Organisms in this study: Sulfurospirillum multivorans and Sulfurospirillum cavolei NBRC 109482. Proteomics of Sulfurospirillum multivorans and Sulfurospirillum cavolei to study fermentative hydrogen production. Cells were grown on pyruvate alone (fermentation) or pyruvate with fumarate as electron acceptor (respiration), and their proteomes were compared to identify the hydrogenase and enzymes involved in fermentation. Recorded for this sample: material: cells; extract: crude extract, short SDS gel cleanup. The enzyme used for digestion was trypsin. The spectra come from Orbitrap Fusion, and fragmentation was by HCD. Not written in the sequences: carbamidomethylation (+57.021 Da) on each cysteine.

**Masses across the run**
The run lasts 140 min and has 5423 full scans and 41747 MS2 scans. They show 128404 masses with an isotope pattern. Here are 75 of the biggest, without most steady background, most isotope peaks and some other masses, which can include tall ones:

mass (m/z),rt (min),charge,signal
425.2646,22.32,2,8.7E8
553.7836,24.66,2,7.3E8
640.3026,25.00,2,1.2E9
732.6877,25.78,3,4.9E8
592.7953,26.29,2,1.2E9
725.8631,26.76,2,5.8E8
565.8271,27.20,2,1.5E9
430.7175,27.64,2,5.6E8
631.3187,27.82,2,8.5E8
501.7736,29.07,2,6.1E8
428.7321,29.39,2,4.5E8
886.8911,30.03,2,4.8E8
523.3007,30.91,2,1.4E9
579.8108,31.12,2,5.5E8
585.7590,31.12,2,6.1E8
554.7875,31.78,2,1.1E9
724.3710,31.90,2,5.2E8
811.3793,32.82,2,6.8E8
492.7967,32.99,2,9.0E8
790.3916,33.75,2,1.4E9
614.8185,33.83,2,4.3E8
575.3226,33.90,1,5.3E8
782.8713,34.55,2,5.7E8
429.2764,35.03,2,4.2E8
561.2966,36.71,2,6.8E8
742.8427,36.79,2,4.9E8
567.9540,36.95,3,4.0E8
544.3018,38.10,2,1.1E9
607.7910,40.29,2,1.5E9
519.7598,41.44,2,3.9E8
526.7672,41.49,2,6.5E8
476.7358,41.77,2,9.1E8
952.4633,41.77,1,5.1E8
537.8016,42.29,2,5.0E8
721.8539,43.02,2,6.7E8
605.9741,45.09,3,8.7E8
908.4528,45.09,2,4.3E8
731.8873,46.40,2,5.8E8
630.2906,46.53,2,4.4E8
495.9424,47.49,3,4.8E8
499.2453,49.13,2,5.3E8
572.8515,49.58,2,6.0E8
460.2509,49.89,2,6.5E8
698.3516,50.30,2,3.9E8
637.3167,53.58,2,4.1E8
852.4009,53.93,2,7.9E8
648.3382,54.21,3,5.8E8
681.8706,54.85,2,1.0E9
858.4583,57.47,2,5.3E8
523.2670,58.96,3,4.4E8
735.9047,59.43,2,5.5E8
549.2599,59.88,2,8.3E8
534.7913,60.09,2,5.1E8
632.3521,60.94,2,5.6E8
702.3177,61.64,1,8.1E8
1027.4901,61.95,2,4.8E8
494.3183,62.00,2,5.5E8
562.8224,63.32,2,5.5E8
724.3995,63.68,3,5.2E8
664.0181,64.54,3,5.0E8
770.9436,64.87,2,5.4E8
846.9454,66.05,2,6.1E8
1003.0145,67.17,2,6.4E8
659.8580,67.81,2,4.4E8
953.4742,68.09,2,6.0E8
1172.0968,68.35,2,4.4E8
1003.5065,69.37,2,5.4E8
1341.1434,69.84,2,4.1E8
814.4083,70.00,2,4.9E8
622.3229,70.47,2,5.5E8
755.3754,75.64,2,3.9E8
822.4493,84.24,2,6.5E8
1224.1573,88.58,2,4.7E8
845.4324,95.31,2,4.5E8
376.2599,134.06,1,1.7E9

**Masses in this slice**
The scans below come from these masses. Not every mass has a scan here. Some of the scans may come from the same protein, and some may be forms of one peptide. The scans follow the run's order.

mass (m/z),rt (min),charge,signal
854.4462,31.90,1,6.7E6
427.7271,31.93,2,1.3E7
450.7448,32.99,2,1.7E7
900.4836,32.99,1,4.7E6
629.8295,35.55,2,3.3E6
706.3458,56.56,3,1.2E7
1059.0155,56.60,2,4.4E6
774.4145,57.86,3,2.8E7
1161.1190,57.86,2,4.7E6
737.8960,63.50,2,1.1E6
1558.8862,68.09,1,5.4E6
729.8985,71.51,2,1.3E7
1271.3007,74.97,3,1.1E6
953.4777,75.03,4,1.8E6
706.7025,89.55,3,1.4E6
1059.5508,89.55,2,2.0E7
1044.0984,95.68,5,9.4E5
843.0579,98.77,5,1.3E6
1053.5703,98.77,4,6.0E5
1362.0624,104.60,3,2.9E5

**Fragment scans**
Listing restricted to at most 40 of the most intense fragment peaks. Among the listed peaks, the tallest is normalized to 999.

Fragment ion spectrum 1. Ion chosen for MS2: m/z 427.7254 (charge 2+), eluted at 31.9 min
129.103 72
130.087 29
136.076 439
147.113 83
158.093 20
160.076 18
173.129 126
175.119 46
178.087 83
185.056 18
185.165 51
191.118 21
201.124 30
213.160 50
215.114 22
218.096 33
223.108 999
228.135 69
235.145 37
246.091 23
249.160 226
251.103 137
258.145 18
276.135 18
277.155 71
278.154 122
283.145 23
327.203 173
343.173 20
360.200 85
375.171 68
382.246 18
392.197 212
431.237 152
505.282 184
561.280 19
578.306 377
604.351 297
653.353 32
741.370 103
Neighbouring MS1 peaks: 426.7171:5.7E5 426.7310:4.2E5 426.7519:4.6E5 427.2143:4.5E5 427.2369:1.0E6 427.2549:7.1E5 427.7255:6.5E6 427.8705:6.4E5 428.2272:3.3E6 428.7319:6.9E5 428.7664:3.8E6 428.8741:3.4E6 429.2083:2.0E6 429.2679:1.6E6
Interpretation: SYVINMK [almost certain, 99%]
From: Formate-dependent phosphoribosylglycinamide formyltransferase (purT, A0AA86AQD8)
Annotated peaks:
mz,ion
223.108,a2
136.076,imm. Y
604.351,y5
392.197,y3
505.282,y4
327.203,VIN internal
251.103,b2
278.154,y2
147.113,y1
129.103,y1-H2O
228.135,IN internal
375.171,y3-NH3
185.165,VI-CO internal
213.160,VI internal
218.096,NM-CO internal
130.087,y1-NH3
246.091,NM internal

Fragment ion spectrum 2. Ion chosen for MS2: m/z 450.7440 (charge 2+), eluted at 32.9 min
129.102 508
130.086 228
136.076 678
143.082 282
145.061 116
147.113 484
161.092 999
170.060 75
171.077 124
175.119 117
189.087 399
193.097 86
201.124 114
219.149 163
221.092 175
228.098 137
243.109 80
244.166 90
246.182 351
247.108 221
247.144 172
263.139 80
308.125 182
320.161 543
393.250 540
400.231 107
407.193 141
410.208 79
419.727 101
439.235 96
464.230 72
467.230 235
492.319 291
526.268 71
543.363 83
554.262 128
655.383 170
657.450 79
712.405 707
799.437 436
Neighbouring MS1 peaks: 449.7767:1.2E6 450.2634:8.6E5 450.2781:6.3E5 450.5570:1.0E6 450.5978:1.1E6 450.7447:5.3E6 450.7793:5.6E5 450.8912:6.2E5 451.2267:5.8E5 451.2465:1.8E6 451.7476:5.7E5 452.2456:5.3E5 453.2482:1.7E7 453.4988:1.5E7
Interpretation: TSGYVFVK [almost certain, 99%]
From: Formate-dependent phosphoribosylglycinamide formyltransferase (purT, A0AA86AQD8)
Annotated peaks:
mz,ion
161.092,a2
712.405,y6
136.076,imm. Y
320.161,GYV internal
393.250,y3
129.102,y1-H2O
147.113,y1
799.437,y7
189.087,b2
246.182,y2
492.319,y4
467.230,GYVF internal
130.086,y1-NH3
308.125,SGY internal
221.092,GY internal
247.144,VF internal
655.383,y5
219.149,VF-CO internal
407.193,SGYV internal
228.098,b3-H2O
171.077,b2-H2O
145.061,SG internal
193.097,GY-CO internal
263.139,YV internal
410.208,YVF internal

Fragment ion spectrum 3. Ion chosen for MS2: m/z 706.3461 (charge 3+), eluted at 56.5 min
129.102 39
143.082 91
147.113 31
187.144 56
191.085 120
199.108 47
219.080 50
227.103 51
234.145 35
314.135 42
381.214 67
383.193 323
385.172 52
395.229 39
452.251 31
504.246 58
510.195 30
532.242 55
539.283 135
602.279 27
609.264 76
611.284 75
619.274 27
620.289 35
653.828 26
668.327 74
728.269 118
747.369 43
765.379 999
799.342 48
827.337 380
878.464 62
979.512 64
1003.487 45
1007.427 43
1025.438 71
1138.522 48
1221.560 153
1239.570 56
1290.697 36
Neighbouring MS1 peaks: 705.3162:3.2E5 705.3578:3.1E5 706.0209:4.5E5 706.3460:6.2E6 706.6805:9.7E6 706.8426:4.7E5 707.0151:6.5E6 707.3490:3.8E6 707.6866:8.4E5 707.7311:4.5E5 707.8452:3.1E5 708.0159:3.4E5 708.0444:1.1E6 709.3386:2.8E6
Interpretation: SMNEEHVPTLTIPESAFSK [almost certain, 99%]
From: Formate-dependent phosphoribosylglycinamide formyltransferase (purT, A0AA86AQD8)
Annotated peaks:
mz,ion
765.379,y7
827.337,b7
383.193,y7(2+)
1221.560,b11-H2O
539.283,y5
191.085,a2
728.269,b6
611.284,b11-H2O(2+)
668.327,y6
1025.438,b9
381.214,y3
979.512,y9
878.464,y8
1239.570,b11
532.242,PESAF internal
385.172,PESA internal
227.103,PE internal
219.080,b2
799.342,a7
1138.522,b10
199.108,PT internal
1007.427,b9-H2O
747.369,y7-H2O
314.135,PES internal
129.102,y1-H2O
1290.697,y12
620.289,b11(2+)
234.145,y2
147.113,y1
452.251,y4
510.195,NEEH internal
619.274,PESAFS internal

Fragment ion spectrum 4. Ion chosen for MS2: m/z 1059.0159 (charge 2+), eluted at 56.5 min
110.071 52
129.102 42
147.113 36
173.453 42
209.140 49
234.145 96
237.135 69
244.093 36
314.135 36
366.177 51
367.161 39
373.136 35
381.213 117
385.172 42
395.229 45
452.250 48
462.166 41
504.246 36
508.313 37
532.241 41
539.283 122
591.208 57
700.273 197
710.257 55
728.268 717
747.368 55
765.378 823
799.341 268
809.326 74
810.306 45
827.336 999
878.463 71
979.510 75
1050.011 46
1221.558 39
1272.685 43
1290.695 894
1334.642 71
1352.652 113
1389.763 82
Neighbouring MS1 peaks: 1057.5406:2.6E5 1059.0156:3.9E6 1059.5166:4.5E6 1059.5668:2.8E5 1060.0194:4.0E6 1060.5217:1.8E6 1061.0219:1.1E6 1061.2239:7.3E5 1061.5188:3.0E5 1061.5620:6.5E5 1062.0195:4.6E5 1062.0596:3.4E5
Same neutral mass as scan 3, in a different charge state and at about the same time. Shared peaks include that scan's y2, y3, y4, y5, y7, y8, y9 and y12.
Interpretation: SMNEEHVPTLTIPESAFSK [almost certain, 99%]
From: Formate-dependent phosphoribosylglycinamide formyltransferase (purT, A0AA86AQD8)
Annotated peaks:
mz,ion
827.336,b7
1290.695,y12
765.378,y7
728.268,b6
799.341,a7
700.273,a6
539.283,y5
381.213,y3
1352.652,b12
234.145,y2
1389.763,y13
979.510,y9
809.326,b7-H2O
1334.642,b12-H2O
878.463,y8
237.135,HV internal
591.208,b5
710.257,b6-H2O
747.368,y7-H2O
110.071,imm. H
366.177,EHV internal
209.140,HV-CO internal
452.250,y4
1050.011,precursor-H2O(2+)
810.306,b7-NH3
1272.685,y12-H2O
385.172,PESA internal
129.102,y1-H2O
532.241,PESAF internal
462.166,b4
1221.558,b11-H2O
314.135,PES internal
147.113,y1
244.093,NE internal
373.136,NEE internal

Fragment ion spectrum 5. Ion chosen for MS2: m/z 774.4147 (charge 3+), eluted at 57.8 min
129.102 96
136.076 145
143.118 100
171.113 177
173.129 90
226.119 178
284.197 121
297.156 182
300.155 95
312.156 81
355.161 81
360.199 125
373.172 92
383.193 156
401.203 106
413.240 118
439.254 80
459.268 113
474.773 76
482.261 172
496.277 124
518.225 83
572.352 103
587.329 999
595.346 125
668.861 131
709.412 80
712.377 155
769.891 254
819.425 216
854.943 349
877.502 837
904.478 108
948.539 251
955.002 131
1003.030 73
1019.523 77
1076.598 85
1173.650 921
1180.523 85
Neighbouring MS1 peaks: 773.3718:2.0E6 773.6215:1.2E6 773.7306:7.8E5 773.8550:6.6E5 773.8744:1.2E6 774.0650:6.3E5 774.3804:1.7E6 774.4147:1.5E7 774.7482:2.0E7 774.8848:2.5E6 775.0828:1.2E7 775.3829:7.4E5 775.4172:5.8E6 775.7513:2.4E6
Interpretation: LGIETVAVDSYPQAPAHLVANR [almost certain, 99%]
From: Formate-dependent phosphoribosylglycinamide formyltransferase (purT, A0AA86AQD8)
Annotated peaks:
mz,ion
587.329,y11(2+)
1173.650,y11
877.502,y8
854.943,y16(2+)
769.891,y14(2+)
948.539,y9
819.425,y15(2+)
297.156,PQA internal
226.119,PQ internal
171.113,b2
712.377,y13(2+)
136.076,imm. Y
955.002,y18(2+)
668.861,y12(2+)
360.199,y3
595.346,b6-H2O
496.277,b5-H2O
284.197,b3
413.240,b4
459.268,y4
904.478,y17(2+)
401.203,GIET internal
572.352,y5
143.118,a2
300.155,GIE internal
373.172,AVDS internal
1076.598,y10
439.254,y8(2+)
709.412,y6
1019.523,y19(2+)
474.773,y9(2+)

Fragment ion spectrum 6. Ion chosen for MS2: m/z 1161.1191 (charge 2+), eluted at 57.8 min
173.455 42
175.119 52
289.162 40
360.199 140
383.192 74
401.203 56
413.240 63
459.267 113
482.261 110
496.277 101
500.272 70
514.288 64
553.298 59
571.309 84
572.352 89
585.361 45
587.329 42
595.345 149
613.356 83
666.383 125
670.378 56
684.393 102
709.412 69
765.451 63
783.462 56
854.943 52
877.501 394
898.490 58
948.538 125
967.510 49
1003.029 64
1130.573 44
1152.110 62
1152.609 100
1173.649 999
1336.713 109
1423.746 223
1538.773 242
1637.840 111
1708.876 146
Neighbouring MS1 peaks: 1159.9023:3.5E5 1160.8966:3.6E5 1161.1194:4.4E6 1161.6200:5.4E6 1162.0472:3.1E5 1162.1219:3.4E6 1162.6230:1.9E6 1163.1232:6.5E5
The same neutral mass as scan 5, at another charge and at about the same time. The peaks in common include that scan's y4, y5, y6, y8, y9, y11, y11(2+) and y16(2+).
Interpretation: LGIETVAVDSYPQAPAHLVANR [almost certain, 99%]
From: Formate-dependent phosphoribosylglycinamide formyltransferase (purT, A0AA86AQD8)
Annotated peaks:
mz,ion
1173.649,y11
877.501,y8
1538.773,y14
1423.746,y13
595.345,b6-H2O
1708.876,y16
360.199,y3
948.538,y9
666.383,b7-H2O
459.267,y4
1637.840,y15
1336.713,y12
684.393,b7
496.277,b5-H2O
1152.609,precursor-NH3(2+)
572.352,y5
613.356,b6
709.412,y6
514.288,b5
413.240,b4
765.451,b8-H2O
1152.110,precursor-H2O(2+)
898.490,b9
401.203,GIET internal
783.462,b8
854.943,y16(2+)
175.119,y1
967.510,b10-H2O
585.361,a6
1130.573,b11-H2O
587.329,y11(2+)
289.162,y2

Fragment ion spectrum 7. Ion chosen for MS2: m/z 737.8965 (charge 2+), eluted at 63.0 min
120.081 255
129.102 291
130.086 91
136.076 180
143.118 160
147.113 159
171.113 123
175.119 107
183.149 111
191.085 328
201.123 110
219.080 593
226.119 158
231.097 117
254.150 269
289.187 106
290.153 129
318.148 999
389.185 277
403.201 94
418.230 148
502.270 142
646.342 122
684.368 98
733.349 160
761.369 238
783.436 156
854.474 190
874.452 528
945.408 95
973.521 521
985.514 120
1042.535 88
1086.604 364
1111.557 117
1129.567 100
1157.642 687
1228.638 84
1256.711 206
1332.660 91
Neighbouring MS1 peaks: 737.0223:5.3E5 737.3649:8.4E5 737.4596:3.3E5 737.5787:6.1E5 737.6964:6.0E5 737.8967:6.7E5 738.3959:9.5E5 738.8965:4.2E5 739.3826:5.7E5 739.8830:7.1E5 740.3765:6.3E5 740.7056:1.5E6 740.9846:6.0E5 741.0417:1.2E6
Interpretation: M[Oxidation]AVALVLDEVEAAK [almost certain, 99%]
From: Formate-dependent phosphoribosylglycinamide formyltransferase (purT, A0AA86AQD8)
Annotated peaks:
mz,ion
318.148,b3
1157.642,y11
219.080,b2
874.452,y8
973.521,y9
1086.604,y10
191.085,a2
129.102,y1-H2O
389.185,b4
254.150,b3-CH4SO
761.369,y7
1256.711,y12
143.118,AV-CO internal
147.113,y1
418.230,y4
502.270,b5
290.153,a3
171.113,AV internal
646.342,y6
201.123,y2-NH3
289.187,y3
130.086,y1-NH3

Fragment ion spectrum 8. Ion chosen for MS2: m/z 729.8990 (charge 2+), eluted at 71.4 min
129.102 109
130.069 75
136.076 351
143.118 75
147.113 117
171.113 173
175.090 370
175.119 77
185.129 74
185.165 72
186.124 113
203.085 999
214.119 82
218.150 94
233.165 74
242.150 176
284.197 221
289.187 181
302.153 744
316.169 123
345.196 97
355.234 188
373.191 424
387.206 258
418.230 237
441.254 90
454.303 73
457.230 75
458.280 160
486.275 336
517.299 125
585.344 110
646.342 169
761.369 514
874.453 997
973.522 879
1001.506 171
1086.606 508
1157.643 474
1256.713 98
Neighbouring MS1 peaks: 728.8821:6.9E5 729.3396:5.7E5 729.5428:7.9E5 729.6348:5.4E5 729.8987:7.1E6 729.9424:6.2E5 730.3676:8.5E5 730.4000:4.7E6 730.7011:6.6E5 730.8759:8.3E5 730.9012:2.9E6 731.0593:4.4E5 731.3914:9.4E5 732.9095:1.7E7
Compared with scan 7, the neutral mass is about 15.99 Da lighter. Shared peaks include that scan's y4, y6, y7, y8, y9, y10, y11 and y12. Moved by the same mass: that scan's b2 to 203.085, b3 to 302.153, b4 to 373.191, b5 to 486.275.
Interpretation: MAVALVLDEVEAAK [almost certain, 99%]
From: Formate-dependent phosphoribosylglycinamide formyltransferase (purT, A0AA86AQD8)
Annotated peaks:
mz,ion
203.085,b2
874.453,y8
973.522,y9
302.153,b3
761.369,y7
1086.606,y10
1157.643,y11
373.191,b4
175.090,a2
486.275,b5
418.230,y4
284.197,VAL internal
355.234,AVAL internal
289.187,y3
242.150,AVA internal
171.113,AV internal
646.342,y6
458.280,a5
517.299,y5
147.113,y1
585.344,b6
129.102,y1-H2O
1256.713,y12
345.196,a4
218.150,y2
143.118,AV-CO internal
457.230,VLDE internal
185.129,AL internal

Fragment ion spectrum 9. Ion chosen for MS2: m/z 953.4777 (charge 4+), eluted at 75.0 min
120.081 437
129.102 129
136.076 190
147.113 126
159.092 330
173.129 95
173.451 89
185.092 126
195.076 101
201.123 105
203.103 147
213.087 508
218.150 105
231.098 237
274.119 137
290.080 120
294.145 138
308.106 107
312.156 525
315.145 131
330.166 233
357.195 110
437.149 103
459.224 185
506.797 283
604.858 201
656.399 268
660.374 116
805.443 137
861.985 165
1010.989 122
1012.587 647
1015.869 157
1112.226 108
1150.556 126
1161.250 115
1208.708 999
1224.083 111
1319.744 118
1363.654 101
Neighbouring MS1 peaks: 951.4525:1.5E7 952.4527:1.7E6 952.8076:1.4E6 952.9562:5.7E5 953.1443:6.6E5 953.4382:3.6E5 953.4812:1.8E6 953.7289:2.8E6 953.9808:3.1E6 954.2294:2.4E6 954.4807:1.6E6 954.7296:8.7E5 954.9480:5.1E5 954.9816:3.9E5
Interpretation: ETVFCEPIGHIQENGDYVLSWQPVPMKPEVLAK [highly likely, 90%]
From: Formate-dependent phosphoribosylglycinamide formyltransferase (purT, A0AA86AQD8)
Annotated peaks:
mz,ion
1208.708,y11
1012.587,y9
312.156,b3-H2O
213.087,b2-H2O
120.081,imm. F
159.092,imm. W
506.797,y9(2+)
656.399,y6
231.098,b2
330.166,b3
604.858,y11(2+)
136.076,imm. Y
459.224,b4-H2O
861.985,y15(2+)
1015.869,y27(3+)
203.103,a2
805.443,y14(2+)
274.119,SW internal
315.145,WQ internal
129.102,y1-H2O
147.113,y1
290.080,CE internal
1319.744,y12-NH3
660.374,y12-NH3(2+)
1161.250,y30(3+)
357.195,PMK internal
1112.226,y29(3+)
308.106,FC internal
218.150,y2
201.123,y2-NH3
437.149,FCE internal

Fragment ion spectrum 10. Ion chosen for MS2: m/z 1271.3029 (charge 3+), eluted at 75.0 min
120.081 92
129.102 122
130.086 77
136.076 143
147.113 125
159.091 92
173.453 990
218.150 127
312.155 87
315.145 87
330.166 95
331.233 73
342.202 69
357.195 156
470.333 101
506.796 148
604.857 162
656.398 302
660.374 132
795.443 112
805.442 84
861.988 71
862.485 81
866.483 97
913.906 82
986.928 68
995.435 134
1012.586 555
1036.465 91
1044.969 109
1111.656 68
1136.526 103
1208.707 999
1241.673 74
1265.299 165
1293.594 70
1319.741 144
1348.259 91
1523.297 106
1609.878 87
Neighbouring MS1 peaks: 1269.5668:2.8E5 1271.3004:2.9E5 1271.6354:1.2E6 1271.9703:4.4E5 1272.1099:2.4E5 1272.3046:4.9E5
Interpretation: ETVFCEPIGHIQENGDYVLSWQPVPMKPEVLAK picked at isotope +1 [highly likely, 90%]
From: Formate-dependent phosphoribosylglycinamide formyltransferase (purT, A0AA86AQD8)
Annotated peaks:
mz,ion
1208.707,y11
1012.586,y9
656.398,y6
1265.299,precursor-NH3(3+)
604.857,y11(2+)
357.195,PMK internal
506.796,y9(2+)
1319.741,y12-NH3
136.076,imm. Y
995.435,b17(2+)
660.374,y12-NH3(2+)
218.150,y2
147.113,y1
129.102,y1-H2O
1044.969,b18(2+)
1523.297,y27(2+)
330.166,b3
159.091,imm. W
120.081,imm. F
1036.465,b18-NH3(2+)
312.155,b3-H2O
1609.878,y14
315.145,WQ internal
805.442,y14(2+)
913.906,b16(2+)
862.485,y15(2+) 13C
130.086,y1-NH3
331.233,y3
861.988,y15(2+)
1293.594,b22-NH3(2+)
342.202,EVL internal
986.928,b17-NH3(2+)
1111.656,y10

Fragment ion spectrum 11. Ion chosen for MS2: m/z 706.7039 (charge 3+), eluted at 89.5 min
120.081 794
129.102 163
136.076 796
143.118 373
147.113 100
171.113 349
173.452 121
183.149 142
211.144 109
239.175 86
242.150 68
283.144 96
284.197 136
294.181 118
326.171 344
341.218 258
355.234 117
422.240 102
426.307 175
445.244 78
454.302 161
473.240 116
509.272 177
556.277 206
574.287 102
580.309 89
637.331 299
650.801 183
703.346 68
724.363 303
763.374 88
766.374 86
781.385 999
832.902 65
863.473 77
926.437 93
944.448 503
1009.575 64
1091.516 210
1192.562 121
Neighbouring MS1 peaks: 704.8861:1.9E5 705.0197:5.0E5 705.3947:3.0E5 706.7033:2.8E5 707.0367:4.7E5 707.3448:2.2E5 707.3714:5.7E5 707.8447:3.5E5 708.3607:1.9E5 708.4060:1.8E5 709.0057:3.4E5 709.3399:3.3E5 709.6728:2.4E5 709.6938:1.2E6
Interpretation: AVLGLPLDFTFYGSGASGAFK [almost certain, 99%]
From: Formate-dependent phosphoribosylglycinamide formyltransferase (purT, A0AA86AQD8)
Annotated peaks:
mz,ion
781.385,y9
136.076,imm. Y
120.081,imm. F
944.448,y10
143.118,a2
171.113,b2
326.171,PLD internal
724.363,y8
637.331,y7
341.218,b4
1091.516,y11
509.272,y5
426.307,a5
129.102,y1-H2O
454.302,b5
183.149,LP-CO internal
284.197,b3
1192.562,y12
294.181,y2
473.240,PLDF internal
211.144,LP internal
422.240,y4
574.287,PLDFT internal
147.113,y1
926.437,y10-H2O
580.309,y6
763.374,y9-H2O
832.902,y16(2+)
1009.575,b10-H2O

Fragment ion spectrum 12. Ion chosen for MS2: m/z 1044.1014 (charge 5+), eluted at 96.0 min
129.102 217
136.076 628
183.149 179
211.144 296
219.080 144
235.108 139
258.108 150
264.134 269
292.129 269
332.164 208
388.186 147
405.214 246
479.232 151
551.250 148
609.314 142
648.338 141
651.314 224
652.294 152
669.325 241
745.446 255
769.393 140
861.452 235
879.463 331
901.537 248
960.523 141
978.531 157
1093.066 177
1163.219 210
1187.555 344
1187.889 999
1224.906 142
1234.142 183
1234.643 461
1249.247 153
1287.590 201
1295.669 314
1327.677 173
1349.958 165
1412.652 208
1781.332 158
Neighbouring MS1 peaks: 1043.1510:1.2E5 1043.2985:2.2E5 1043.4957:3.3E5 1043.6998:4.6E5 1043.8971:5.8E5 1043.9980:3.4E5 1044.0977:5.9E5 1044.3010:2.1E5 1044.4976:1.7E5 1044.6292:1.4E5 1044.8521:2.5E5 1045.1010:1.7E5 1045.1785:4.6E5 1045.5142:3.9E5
Interpretation: no confident match

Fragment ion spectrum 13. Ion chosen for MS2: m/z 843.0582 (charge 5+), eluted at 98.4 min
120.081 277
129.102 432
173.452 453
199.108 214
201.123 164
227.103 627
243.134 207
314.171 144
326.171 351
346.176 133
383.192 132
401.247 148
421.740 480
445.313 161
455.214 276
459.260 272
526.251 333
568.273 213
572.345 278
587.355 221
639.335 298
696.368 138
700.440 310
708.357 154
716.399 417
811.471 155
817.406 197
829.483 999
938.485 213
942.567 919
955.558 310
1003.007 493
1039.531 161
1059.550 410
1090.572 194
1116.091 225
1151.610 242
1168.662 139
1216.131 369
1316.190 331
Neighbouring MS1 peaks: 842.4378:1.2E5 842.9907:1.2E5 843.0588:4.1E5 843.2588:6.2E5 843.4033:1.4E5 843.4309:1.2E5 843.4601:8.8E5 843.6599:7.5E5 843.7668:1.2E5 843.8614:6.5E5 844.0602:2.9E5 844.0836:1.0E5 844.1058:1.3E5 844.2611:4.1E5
Interpretation: LEKPTFILPEVEALSIEALIEAEKEGFCVIPNADAVKK [highly likely, 90%]
From: Formate-dependent phosphoribosylglycinamide formyltransferase (purT, A0AA86AQD8)
Annotated peaks:
mz,ion
829.483,b7
942.567,b8
227.103,PE internal
1003.007,y18(2+)
421.740,y8(2+)
129.102,y1-H2O
716.399,b6
1059.550,y19(2+)
1216.131,y22(2+)
326.171,PEV internal
526.251,PEVEA internal
1316.190,y24(2+)
955.558,y9
639.335,PEVEAL internal
572.345,PTFIL internal
120.081,imm. F
455.214,PEVE internal
459.260,PTFI internal
1151.610,y21(2+)
1116.091,y20(2+)
199.108,PT internal
568.273,PNADAV internal
938.485,y17(2+)
243.134,b2
1090.572,y30(3+)
201.123,LS internal
445.313,y4
811.471,b7-H2O
314.171,EAL internal
1168.662,b10
346.176,PTF internal

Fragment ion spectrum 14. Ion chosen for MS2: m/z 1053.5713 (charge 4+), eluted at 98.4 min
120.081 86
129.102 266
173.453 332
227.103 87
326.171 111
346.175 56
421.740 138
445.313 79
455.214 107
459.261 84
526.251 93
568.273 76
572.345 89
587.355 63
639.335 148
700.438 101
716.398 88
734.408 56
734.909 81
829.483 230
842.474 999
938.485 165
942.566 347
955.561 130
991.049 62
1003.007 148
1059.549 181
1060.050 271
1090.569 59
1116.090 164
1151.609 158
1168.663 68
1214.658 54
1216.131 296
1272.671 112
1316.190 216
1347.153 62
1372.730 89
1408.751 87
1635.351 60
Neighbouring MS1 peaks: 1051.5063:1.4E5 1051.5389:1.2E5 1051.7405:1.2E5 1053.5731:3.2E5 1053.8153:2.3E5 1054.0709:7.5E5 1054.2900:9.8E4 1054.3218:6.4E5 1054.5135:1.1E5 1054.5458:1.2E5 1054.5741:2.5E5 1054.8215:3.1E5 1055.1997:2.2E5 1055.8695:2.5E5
Same neutral mass as scan 13, in a different charge state and at about the same time. The peaks in common include scan 13's y17(2+), y18(2+), y19(2+), y20(2+), y21(2+), y22(2+), y24(2+) and y30(3+).
Interpretation: LEKPTFILPEVEALSIEALIEAEKEGFCVIPNADAVKK [highly likely, 90%]
From: Formate-dependent phosphoribosylglycinamide formyltransferase (purT, A0AA86AQD8)
Annotated peaks:
mz,ion
842.474,y8
942.566,b8
1216.131,y22(2+)
1060.050,y19(2+) 13C
129.102,y1-H2O
829.483,b7
1316.190,y24(2+)
1059.549,y19(2+)
938.485,y17(2+)
1116.090,y20(2+)
1151.609,y21(2+)
639.335,PEVEAL internal
1003.007,y18(2+)
421.740,y8(2+)
955.561,y9
1272.671,y23(2+)
326.171,PEV internal
455.214,PEVE internal
526.251,PEVEA internal
572.345,PTFIL internal
1372.730,y25(2+)
716.398,b6
227.103,PE internal
120.081,imm. F
459.261,PTFI internal
734.909,b13(2+) 13C
445.313,y4
568.273,PNADAV internal
1168.663,b10
991.049,b18(2+)
1635.351,y30(2+)
1090.569,y30(3+)
734.408,b13(2+)
346.175,PTF internal
1214.658,y11

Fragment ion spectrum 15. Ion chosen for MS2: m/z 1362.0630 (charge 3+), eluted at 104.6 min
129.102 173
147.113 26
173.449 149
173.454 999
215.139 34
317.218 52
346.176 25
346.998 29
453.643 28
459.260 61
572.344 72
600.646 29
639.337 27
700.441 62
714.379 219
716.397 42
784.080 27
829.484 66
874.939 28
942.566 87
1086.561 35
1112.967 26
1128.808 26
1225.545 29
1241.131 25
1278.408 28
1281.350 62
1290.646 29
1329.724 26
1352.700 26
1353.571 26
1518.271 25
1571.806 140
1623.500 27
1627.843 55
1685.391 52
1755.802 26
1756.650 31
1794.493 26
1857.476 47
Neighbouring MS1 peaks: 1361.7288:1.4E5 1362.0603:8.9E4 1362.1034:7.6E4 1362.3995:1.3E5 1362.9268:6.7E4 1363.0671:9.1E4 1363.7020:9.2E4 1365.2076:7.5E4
Interpretation: LEKPTFILPEVEALSIEALIEAEKEGFCVIPNADAVK picked at isotope +1 [about even, 60%]; or something unlisted [about even, 40%]
From: Formate-dependent phosphoribosylglycinamide formyltransferase (purT, A0AA86AQD8), if the peptide is right
Annotated peaks:
mz,ion
714.379,y7
129.102,y1-H2O
942.566,b8
572.344,PTFIL internal
829.484,b7
459.260,PTFI internal
1627.843,y30(2+)
317.218,y3
1685.391,b30(2+)
716.397,b6
1086.561,y10
215.139,a2
1290.646,y12
639.337,PEVEAL internal
147.113,y1
346.176,PTF internal

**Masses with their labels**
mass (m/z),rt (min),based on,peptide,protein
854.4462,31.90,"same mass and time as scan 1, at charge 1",SYVINMK,purT
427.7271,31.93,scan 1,SYVINMK,purT
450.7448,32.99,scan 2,TSGYVFVK,purT
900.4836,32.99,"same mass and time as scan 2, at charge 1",TSGYVFVK,purT
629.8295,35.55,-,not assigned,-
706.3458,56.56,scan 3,SMNEEHVPTLTIPESAFSK,purT
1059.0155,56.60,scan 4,SMNEEHVPTLTIPESAFSK,purT
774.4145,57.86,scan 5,LGIETVAVDSYPQAPAHLVANR,purT
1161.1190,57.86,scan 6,LGIETVAVDSYPQAPAHLVANR,purT
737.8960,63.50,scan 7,M[Oxidation]AVALVLDEVEAAK,purT
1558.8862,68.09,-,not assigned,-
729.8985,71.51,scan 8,MAVALVLDEVEAAK,purT
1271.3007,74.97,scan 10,ETVFCEPIGHIQENGDYVLSWQPVPMKPEVLAK picked at isotope +1,purT
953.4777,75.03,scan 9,ETVFCEPIGHIQENGDYVLSWQPVPMKPEVLAK,purT
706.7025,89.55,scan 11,AVLGLPLDFTFYGSGASGAFK,purT
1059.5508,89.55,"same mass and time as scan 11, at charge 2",AVLGLPLDFTFYGSGASGAFK,purT
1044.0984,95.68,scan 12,not assigned,-
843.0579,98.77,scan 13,LEKPTFILPEVEALSIEALIEAEKEGFCVIPNADAVKK,purT
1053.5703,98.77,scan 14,LEKPTFILPEVEALSIEALIEAEKEGFCVIPNADAVKK,purT
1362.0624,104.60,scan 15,LEKPTFILPEVEALSIEALIEAEKEGFCVIPNADAVK picked at isotope +1 (uncertain),"purT, if the peptide is right"

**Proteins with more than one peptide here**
- Scans 1, 2, 3, 4, 5, 6, 7, 8, 9, 10, 11, 13 and 14: 8 peptides of Formate-dependent phosphoribosylglycinamide formyltransferase (purT, A0AA86AQD8). These scans cover residues 33-61, 72-109, 128-135, 212-244, 304-343 and 361-374 of its 386 residues. Scan 15 may belong here too.